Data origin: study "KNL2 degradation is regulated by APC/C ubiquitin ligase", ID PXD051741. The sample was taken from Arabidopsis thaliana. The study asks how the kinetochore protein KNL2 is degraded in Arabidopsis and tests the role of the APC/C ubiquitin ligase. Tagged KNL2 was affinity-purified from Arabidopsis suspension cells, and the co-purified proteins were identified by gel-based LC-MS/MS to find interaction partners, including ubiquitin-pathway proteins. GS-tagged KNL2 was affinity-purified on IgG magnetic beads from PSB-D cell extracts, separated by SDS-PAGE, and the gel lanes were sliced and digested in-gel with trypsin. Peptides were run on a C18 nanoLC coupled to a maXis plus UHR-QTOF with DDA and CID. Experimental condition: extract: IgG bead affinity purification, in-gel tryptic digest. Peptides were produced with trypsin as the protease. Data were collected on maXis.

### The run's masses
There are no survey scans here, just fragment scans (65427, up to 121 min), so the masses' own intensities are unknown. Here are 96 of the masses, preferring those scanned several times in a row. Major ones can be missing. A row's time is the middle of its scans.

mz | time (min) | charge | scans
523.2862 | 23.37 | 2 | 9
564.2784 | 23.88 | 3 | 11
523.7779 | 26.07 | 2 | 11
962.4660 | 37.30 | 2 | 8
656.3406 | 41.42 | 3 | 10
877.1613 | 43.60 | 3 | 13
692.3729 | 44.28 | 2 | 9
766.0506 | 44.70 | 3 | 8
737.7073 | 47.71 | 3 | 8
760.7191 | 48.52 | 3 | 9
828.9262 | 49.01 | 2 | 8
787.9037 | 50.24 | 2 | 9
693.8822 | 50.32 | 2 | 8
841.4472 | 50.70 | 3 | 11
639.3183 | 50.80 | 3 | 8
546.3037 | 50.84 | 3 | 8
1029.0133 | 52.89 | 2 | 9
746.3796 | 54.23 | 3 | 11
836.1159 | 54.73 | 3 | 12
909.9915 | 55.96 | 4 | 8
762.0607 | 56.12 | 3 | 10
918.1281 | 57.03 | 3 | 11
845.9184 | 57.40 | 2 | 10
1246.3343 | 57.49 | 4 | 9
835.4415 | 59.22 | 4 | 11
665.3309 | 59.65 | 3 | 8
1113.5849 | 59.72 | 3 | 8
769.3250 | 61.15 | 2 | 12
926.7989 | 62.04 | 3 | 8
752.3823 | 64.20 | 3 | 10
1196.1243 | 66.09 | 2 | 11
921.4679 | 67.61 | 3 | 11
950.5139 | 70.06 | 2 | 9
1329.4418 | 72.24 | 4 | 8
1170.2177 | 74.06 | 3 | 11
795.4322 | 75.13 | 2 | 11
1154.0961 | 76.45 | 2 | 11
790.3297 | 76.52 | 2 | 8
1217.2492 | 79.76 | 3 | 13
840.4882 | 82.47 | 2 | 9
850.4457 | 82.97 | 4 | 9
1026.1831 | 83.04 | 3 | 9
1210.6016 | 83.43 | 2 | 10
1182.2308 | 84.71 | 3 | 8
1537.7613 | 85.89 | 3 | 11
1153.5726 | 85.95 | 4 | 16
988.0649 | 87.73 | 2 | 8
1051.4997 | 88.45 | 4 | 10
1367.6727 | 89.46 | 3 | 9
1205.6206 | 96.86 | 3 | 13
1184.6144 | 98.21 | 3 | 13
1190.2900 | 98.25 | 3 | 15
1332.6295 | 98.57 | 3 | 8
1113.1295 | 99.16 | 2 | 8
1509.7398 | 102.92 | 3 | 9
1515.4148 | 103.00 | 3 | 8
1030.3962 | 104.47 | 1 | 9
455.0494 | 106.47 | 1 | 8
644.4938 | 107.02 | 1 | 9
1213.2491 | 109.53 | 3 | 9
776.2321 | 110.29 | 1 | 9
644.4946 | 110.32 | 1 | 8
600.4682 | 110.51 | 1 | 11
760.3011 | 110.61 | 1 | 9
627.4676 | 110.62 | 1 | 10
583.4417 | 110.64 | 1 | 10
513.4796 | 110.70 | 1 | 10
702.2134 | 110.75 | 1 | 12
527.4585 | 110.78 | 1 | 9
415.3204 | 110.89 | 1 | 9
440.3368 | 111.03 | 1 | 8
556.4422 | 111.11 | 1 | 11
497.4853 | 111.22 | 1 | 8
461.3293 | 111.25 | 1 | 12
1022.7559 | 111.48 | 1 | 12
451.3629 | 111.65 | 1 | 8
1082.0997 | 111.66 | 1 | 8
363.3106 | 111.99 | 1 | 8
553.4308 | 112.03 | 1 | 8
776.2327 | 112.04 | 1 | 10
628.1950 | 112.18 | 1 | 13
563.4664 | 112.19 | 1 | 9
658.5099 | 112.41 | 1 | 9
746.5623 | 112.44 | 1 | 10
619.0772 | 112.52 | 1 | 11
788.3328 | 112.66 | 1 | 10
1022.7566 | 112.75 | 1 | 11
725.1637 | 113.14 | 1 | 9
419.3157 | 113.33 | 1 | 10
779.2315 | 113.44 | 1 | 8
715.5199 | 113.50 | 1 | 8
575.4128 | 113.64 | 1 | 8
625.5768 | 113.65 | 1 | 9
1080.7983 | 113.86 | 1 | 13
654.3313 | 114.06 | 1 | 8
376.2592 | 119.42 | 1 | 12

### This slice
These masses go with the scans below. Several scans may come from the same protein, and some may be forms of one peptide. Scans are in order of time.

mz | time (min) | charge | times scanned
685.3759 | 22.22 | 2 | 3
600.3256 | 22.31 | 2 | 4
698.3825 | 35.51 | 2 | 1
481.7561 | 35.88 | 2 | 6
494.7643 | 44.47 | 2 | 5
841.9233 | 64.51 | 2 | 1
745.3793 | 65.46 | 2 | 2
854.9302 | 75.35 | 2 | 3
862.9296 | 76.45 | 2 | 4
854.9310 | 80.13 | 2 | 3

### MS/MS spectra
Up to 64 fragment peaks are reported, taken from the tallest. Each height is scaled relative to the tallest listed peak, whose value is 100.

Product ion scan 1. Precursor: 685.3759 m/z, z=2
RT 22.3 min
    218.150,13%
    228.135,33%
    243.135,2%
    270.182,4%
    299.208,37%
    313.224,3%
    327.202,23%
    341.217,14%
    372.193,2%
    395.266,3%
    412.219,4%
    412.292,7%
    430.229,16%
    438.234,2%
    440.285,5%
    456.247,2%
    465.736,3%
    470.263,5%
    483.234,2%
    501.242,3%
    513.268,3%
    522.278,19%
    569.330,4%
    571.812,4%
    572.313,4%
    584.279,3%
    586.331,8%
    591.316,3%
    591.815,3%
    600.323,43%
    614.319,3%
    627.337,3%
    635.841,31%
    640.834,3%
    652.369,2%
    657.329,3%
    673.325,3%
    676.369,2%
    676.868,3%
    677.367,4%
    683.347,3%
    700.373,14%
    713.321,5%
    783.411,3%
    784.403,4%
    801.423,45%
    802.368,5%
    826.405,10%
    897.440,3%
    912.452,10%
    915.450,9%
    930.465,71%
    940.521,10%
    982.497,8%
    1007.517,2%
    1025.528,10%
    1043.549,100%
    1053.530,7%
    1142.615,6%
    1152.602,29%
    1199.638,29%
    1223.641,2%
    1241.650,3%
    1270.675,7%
First choice: VAGVLETNRPDAK
Probability correct: 0.99
Source protein: 26S proteasome non-ATPase regulatory subunit 6 homolog (RPN7, Q93Y35)
Peak assignments: 218.150 [y2] | 228.135 [b3] | 243.135 [int(LE)] | 270.182 [int(GVL)] | 299.208 [a4] | 327.202 [b4] | 341.217 [int(AGVL)] | 412.219 [y4-H2O] | 412.292 [a5] | 430.229 [y4] | 440.285 [b5] | 465.736 [y8^2+] | 483.234 [int(NRPD)] | 501.242 [int(ETNR)] | 513.268 [y9-H2O^2+] | 522.278 [y9^2+] | 569.330 [b6] | 571.812 [y10^2+] | 572.313 [y10^2+ iso1] | 586.331 [y5] | 591.316 [y11-H2O^2+] | 591.815 [y11-NH3^2+] | 600.323 [y11^2+] | 635.841 [y12^2+] | 652.369 [b7-H2O] | 676.369 [prec-H2O^2+] | 676.868 [prec-NH3^2+] | 677.367 [prec-NH3^2+ iso1] | 683.347 [y6-NH3] | 700.373 [y6] | 783.411 [y7-H2O] | 801.423 [y7] | 912.452 [y8-H2O] | 930.465 [y8] | 940.521 [b9] | 1025.528 [y9-H2O] | 1043.549 [y9] | 1142.615 [y10] | 1152.602 [b11] | 1199.638 [y11] | 1223.641 [b12] | 1270.675 [y12]

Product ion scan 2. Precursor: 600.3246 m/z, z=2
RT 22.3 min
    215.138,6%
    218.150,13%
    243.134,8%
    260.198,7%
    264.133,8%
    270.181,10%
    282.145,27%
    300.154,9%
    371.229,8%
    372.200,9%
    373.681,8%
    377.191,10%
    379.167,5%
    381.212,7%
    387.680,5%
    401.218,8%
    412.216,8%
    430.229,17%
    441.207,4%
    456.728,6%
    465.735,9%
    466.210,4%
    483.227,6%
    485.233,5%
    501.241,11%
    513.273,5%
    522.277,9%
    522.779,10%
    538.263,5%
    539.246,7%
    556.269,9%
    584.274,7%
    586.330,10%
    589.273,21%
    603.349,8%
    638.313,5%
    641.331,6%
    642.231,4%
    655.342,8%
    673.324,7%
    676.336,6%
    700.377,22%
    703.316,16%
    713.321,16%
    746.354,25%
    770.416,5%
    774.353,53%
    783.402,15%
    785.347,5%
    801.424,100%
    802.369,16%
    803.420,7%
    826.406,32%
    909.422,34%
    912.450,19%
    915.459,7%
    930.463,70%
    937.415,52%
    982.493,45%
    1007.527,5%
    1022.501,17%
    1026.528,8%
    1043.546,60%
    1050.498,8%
Relative to scan 1, the neutral mass is about 170.10 Da lighter. Shared peaks include scan 1's y4, y5, y6, y7, y8, y8^2+, y9 and y9^2+. Shifted by that mass: scan 1's b5 to 270.181 (b3 here), b9 to 770.416 (b7 here), b11 to 982.493 (b9 here).
First choice: GVLETNRPDAK
Probability correct: 0.99
Source protein: 26S proteasome non-ATPase regulatory subunit 6 homolog (RPN7, Q93Y35)
Peak assignments: 215.138 [int(LE-CO)] | 218.150 [y2] | 243.134 [int(LE)] | 270.181 [b3] | 372.200 [int(TNR)] | 381.212 [b4-H2O] | 401.218 [y7^2+] | 412.216 [y4-H2O] | 430.229 [y4] | 456.728 [y8-H2O^2+] | 465.735 [y8^2+] | 483.227 [int(NRPD)] | 501.241 [int(ETNR)] | 513.273 [y9-H2O^2+] | 522.277 [y9^2+] | 522.779 [y9^2+ iso1] | 586.330 [y5] | 700.377 [y6] | 770.416 [b7] | 801.424 [y7] | 912.450 [y8-H2O] | 930.463 [y8] | 982.493 [b9] | 1026.528 [y9-NH3] | 1043.546 [y9]

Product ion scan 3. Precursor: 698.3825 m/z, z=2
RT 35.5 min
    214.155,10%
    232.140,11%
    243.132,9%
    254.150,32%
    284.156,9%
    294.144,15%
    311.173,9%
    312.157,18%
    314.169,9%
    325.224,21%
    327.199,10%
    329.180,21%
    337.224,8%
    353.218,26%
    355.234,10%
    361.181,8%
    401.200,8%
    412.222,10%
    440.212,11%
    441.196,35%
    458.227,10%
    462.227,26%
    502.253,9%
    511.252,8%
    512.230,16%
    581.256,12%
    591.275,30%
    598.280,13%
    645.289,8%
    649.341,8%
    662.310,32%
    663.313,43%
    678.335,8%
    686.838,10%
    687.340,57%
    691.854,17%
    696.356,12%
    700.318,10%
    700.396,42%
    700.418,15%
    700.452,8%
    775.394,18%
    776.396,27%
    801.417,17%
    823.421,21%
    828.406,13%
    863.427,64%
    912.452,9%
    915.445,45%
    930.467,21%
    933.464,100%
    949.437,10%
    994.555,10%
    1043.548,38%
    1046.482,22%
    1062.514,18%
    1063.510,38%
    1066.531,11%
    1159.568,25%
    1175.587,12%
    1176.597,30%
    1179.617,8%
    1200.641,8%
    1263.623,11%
First choice: (+26.02)-VAGVLETNRPDAK
Probability correct: 0.35
Source protein: 26S proteasome non-ATPase regulatory subunit 6 homolog (RPN7, Q93Y35), if the peptide is right
Peak assignments: 254.150 [b3] | 325.224 [a4] | 353.218 [b4] | 412.222 [y4-H2O] | 801.417 [y7] | 912.452 [y8-H2O] | 930.467 [y8] | 1043.548 [y9]

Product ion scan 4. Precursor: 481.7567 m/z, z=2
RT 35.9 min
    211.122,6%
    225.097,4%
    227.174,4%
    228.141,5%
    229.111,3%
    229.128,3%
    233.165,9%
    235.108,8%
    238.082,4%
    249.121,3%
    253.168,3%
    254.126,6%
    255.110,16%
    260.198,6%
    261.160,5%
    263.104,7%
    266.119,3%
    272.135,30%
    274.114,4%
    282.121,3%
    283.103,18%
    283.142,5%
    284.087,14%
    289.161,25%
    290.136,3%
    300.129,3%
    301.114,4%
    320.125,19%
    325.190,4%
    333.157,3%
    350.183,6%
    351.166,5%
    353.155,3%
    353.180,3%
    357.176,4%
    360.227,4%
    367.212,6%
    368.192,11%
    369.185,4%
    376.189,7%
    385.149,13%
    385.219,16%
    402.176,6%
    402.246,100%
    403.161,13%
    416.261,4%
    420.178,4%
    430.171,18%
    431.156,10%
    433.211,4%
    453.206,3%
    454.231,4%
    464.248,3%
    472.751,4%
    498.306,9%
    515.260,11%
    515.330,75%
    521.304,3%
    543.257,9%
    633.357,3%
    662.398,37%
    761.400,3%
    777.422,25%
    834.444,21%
First choice: QGDFLLNR
Probability correct: 0.99
Source protein: 26S proteasome non-ATPase regulatory subunit 6 homolog (RPN7, Q93Y35)
Peak assignments: 227.174 [int(LL)] | 233.165 [int(FL-CO)] | 235.108 [int(DF-CO)] | 261.160 [int(FL)] | 263.104 [int(DF)] | 272.135 [y2-NH3] | 283.103 [b3-H2O] | 284.087 [b3-NH3] | 289.161 [y2] | 301.114 [b3] | 320.125 [int(GDF)] | 376.189 [int(DFL)] | 385.219 [y3-NH3] | 402.246 [y3] | 430.171 [b4-H2O] | 431.156 [b4-NH3] | 433.211 [int(GDFL)] | 472.751 [prec-H2O^2+] | 498.306 [y4-NH3] | 515.330 [y4] | 543.257 [b5-H2O] | 662.398 [y5] | 777.422 [y6] | 834.444 [y7]

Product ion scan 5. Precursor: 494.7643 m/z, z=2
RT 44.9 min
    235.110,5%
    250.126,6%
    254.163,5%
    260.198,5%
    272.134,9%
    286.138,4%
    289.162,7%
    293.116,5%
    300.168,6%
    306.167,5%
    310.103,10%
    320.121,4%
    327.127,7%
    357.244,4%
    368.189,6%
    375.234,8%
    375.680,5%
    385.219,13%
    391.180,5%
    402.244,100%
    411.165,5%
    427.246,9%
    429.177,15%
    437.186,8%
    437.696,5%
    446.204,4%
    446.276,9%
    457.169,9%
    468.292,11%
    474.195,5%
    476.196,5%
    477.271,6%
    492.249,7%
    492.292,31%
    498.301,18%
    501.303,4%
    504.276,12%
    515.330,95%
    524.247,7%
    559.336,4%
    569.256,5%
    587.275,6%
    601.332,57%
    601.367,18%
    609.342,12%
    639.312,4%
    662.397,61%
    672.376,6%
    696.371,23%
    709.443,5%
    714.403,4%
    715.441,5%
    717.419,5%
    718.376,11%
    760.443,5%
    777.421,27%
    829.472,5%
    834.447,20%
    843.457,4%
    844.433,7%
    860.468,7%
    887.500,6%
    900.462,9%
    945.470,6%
Against scan 4, this peptide measures about 26.02 Da heavier. Shared peaks include that scan's y2, y3, y4, y5, y6 and y7. Shifted by that mass: scan 4's b3 to 327.127.
First choice: (+26.02)-QGDFLLNR
Probability correct: 0.85
Source protein: 26S proteasome non-ATPase regulatory subunit 6 homolog (RPN7, Q93Y35)
Peak assignments: 272.134 [y2-NH3] | 289.162 [y2] | 310.103 [b3-NH3] | 320.121 [int(GDF)] | 327.127 [b3] | 385.219 [y3-NH3] | 402.244 [y3] | 446.204 [a4] | 457.169 [b4-NH3] | 474.195 [b4] | 498.301 [y4-NH3] | 515.330 [y4] | 587.275 [b5] | 662.397 [y5] | 777.421 [y6] | 834.447 [y7]

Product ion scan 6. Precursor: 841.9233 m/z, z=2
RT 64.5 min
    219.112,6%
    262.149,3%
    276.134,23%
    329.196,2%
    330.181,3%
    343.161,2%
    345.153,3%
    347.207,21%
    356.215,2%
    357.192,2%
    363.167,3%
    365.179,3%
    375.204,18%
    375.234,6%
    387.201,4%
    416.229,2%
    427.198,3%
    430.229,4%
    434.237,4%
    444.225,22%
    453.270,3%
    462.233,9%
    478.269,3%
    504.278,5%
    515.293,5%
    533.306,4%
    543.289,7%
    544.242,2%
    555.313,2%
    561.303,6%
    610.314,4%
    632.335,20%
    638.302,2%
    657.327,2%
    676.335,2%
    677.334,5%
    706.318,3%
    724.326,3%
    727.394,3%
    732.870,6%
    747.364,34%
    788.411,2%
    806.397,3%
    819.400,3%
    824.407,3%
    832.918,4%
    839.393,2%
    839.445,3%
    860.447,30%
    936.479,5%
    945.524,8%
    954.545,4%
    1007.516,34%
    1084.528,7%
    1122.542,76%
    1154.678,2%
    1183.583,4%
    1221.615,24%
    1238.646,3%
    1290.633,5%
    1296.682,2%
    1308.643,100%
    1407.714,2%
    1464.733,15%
First choice: AFGVSVDFIDQELSR
Probability correct: 0.99
Source protein: 26S proteasome non-ATPase regulatory subunit 6 homolog (RPN7, Q93Y35)
Peak assignments: 219.112 [b2] | 262.149 [y2] | 276.134 [b3] | 347.207 [a4] | 357.192 [b4-H2O] | 375.204 [b4] | 375.234 [y3] | 434.237 [a5] | 444.225 [b5-H2O] | 462.233 [b5] | 504.278 [y4] | 533.306 [a6] | 543.289 [b6-H2O] | 561.303 [b6] | 632.335 [y5] | 676.335 [b7] | 732.870 [y13^2+] | 747.364 [y6] | 806.397 [y14^2+] | 832.918 [prec-H2O^2+] | 860.447 [y7] | 936.479 [b9] | 1007.516 [y8] | 1122.542 [y9] | 1221.615 [y10] | 1290.633 [y11-H2O] | 1308.643 [y11] | 1407.714 [y12] | 1464.733 [y13]

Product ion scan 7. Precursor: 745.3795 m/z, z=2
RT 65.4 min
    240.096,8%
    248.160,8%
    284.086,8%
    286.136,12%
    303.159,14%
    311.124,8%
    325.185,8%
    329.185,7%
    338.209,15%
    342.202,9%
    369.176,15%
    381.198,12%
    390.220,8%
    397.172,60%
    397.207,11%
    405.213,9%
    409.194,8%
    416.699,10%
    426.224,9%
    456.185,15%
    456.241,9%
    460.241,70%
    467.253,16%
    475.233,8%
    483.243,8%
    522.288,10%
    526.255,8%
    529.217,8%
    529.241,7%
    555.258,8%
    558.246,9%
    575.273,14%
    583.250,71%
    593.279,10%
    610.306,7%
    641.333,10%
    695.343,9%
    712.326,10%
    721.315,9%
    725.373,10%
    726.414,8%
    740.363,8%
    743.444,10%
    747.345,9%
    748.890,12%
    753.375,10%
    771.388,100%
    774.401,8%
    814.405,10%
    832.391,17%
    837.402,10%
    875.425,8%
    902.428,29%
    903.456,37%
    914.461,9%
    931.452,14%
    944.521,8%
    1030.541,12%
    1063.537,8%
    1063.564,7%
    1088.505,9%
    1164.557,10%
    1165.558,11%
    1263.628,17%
First choice: (+26.02)-TVVYSQFLESYK
Probability correct: 0.35
Source protein: 26S proteasome non-ATPase regulatory subunit 6 homolog (RPN7, Q93Y35), if the peptide is right
Peak assignments: 397.207 [y3] | 526.255 [y4] | 914.461 [y7] | 1164.557 [y9] | 1165.558 [y9 iso1] | 1263.628 [y10]

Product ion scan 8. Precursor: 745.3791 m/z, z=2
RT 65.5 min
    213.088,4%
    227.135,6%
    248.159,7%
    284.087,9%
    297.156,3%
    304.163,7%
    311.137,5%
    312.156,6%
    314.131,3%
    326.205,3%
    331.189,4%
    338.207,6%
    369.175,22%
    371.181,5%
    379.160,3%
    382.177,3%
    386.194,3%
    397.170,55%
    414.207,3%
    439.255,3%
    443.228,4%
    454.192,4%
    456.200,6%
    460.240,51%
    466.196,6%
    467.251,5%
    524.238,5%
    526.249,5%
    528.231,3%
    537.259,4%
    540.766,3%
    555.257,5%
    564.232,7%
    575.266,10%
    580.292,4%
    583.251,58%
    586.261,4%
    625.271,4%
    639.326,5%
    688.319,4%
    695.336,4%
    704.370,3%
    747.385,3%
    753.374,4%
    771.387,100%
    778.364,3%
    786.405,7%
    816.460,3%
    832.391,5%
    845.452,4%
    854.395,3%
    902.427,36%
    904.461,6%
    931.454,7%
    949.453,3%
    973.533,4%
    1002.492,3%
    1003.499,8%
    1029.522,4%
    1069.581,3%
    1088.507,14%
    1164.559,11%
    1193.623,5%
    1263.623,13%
First choice: not identified

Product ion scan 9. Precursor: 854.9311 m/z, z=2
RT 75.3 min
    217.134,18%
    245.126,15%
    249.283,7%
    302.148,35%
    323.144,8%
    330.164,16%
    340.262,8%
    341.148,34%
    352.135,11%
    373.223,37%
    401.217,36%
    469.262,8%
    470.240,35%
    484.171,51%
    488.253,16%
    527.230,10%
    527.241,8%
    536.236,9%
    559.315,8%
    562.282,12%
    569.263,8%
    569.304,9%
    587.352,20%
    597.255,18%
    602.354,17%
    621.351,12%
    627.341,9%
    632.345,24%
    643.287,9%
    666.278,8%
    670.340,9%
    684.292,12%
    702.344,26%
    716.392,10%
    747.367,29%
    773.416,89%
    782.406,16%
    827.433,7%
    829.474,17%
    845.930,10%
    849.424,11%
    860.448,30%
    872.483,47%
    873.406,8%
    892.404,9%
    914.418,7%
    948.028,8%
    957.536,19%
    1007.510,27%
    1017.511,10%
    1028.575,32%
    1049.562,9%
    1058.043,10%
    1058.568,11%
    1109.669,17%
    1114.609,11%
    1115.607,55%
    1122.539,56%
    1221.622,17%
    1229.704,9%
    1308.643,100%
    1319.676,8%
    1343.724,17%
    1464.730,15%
Relative to scan 6, the neutral mass is about 26.02 Da heavier. Recurring here: that scan's y5, y6, y7, y8, y9, y10, y11 and y13. Moved by the same mass: scan 6's b2 to 245.126, b3 to 302.148, b4 to 401.217, b5 to 488.253, b7 to 702.344.
First choice: (+26.02)-AFGVSVDFIDQELSR
Probability correct: 0.85
Source protein: 26S proteasome non-ATPase regulatory subunit 6 homolog (RPN7, Q93Y35)
Peak assignments: 217.134 [a2] | 245.126 [b2] | 302.148 [b3] | 330.164 [int(ELS)] | 373.223 [a4] | 401.217 [b4] | 470.240 [b5-H2O] | 488.253 [b5] | 569.304 [b6-H2O] | 632.345 [y5] | 702.344 [b7] | 747.367 [y6] | 845.930 [prec-H2O^2+] | 849.424 [b8] | 860.448 [y7] | 1007.510 [y8] | 1122.539 [y9] | 1221.622 [y10] | 1308.643 [y11] | 1464.730 [y13]

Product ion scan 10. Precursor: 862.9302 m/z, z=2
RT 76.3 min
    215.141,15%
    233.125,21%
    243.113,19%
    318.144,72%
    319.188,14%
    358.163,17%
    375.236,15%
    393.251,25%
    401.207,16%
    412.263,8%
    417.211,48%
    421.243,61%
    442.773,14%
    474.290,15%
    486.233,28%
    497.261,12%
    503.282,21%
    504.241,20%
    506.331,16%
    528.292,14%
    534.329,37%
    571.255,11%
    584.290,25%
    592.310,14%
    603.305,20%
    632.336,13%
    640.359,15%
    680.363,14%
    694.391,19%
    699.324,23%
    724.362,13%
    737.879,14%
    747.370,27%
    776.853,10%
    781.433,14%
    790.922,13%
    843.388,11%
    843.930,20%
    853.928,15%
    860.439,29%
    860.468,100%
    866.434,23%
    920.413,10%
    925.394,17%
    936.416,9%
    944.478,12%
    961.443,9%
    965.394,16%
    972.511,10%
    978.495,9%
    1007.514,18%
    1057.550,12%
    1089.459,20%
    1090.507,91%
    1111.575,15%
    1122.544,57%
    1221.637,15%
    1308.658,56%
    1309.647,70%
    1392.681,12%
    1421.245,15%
Against scan 6, the neutral mass is about 42.01 Da heavier. Shared peaks include scan 6's y3, y5, y6, y7, y8, y9 and y11. Shifted by that mass: that scan's b3 to 318.144, b4 to 417.211, b5 to 504.241, b6 to 603.305, b9 to 978.495.
First choice: (+42.01)-AFGVSVDFIDQELSR
Probability correct: 0.90
Source protein: 26S proteasome non-ATPase regulatory subunit 6 homolog (RPN7, Q93Y35)
Peak assignments: 233.125 [a2] | 243.113 [b2-H2O] | 318.144 [b3] | 375.236 [y3] | 417.211 [b4] | 486.233 [b5-H2O] | 504.241 [b5] | 603.305 [b6] | 632.336 [y5] | 724.362 [y13-NH3^2+] | 747.370 [y6] | 853.928 [prec-H2O^2+] | 860.439 [y7] | 978.495 [b9] | 1007.514 [y8] | 1122.544 [y9] | 1308.658 [y11]

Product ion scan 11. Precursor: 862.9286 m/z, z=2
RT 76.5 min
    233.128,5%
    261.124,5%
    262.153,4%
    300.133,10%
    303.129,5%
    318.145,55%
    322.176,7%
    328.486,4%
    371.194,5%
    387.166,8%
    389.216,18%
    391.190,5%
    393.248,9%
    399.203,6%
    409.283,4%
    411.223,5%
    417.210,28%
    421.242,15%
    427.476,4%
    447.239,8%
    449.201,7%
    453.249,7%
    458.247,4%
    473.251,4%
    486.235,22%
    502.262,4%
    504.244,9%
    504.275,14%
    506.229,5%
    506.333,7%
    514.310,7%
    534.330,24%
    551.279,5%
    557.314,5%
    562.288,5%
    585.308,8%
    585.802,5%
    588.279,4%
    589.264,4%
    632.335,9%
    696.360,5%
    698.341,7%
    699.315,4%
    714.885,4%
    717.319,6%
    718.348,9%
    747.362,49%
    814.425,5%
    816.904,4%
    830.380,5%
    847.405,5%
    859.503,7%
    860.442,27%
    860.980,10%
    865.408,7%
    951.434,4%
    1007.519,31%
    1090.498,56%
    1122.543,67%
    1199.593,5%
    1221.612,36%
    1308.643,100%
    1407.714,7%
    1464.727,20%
Same precursor as scan 10 and at about the same time. Recurring here: that scan's b4, b5, y5, y6, y7, y8, y9 and y11.
First choice: (+42.01)-AFGVSVDFIDQELSR
Probability correct: 0.85
Source protein: 26S proteasome non-ATPase regulatory subunit 6 homolog (RPN7, Q93Y35)
Peak assignments: 233.128 [a2] | 261.124 [b2] | 262.153 [y2] | 300.133 [b3-H2O] | 318.145 [b3] | 371.194 [int(QEL)] | 389.216 [a4] | 399.203 [b4-H2O] | 417.210 [b4] | 449.201 [int(SVDF)] | 486.235 [b5-H2O] | 504.244 [b5] | 504.275 [y4] | 585.308 [b6-H2O] | 632.335 [y5] | 718.348 [b7] | 747.362 [y6] | 847.405 [b8-H2O] | 860.442 [y7] | 865.408 [b8] | 1007.519 [y8] | 1122.543 [y9] | 1221.612 [y10] | 1308.643 [y11] | 1407.714 [y12] | 1464.727 [y13]

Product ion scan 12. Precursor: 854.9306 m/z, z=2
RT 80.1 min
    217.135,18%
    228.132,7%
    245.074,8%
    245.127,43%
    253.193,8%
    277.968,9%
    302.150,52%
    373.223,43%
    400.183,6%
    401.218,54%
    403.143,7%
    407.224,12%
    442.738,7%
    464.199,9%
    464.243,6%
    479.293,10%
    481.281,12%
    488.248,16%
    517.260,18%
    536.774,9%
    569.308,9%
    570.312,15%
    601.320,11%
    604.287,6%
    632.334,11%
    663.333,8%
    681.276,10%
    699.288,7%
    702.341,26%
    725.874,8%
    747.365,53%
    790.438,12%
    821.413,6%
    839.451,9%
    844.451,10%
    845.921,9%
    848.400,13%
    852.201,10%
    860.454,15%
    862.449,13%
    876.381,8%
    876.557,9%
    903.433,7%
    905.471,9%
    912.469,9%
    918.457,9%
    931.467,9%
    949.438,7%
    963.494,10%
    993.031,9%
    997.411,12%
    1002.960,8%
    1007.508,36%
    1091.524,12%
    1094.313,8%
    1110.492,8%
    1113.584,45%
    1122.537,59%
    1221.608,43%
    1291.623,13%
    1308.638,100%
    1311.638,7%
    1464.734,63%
Same precursor as scan 9, but 5 min later. Shared peaks include scan 9's y5, y6, y7, y8, y9, y10, y11 and y13.
First choice: (+26.02)-AFGVSVDFIDQELSR
Probability correct: 0.85
Source protein: 26S proteasome non-ATPase regulatory subunit 6 homolog (RPN7, Q93Y35)
Peak assignments: 217.135 [a2] | 245.127 [b2] | 302.150 [b3] | 373.223 [a4] | 401.218 [b4] | 488.248 [b5] | 569.308 [b6-H2O] | 632.334 [y5] | 702.341 [b7] | 747.365 [y6] | 845.921 [prec-H2O^2+] | 860.454 [y7] | 1007.508 [y8] | 1122.537 [y9] | 1221.608 [y10] | 1291.623 [y11-NH3] | 1308.638 [y11] | 1464.734 [y13]

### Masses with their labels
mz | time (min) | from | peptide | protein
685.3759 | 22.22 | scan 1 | VAGVLETNRPDAK | RPN7
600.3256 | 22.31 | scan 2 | GVLETNRPDAK | RPN7
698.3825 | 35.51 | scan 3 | (+26.02)-VAGVLETNRPDAK (only a guess) | RPN7, if the peptide is right
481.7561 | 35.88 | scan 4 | QGDFLLNR | RPN7
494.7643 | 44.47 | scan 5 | (+26.02)-QGDFLLNR | RPN7
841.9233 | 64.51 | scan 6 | AFGVSVDFIDQELSR | RPN7
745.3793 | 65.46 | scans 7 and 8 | (+26.02)-TVVYSQFLESYK (only a guess) | RPN7, if the peptide is right
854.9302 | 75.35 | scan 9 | (+26.02)-AFGVSVDFIDQELSR | RPN7
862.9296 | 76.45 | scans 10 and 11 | (+42.01)-AFGVSVDFIDQELSR | RPN7
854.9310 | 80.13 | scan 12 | (+26.02)-AFGVSVDFIDQELSR | RPN7

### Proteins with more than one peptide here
- Scans 1, 2, 4, 5, 6, 9, 10, 11 and 12: 4 peptides of 26S proteasome non-ATPase regulatory subunit 6 homolog (RPN7, Q93Y35). These scans cover residues 320-334, 348-360 and 370-377 of its 387 residues. Scans 3 and 7 may belong here too.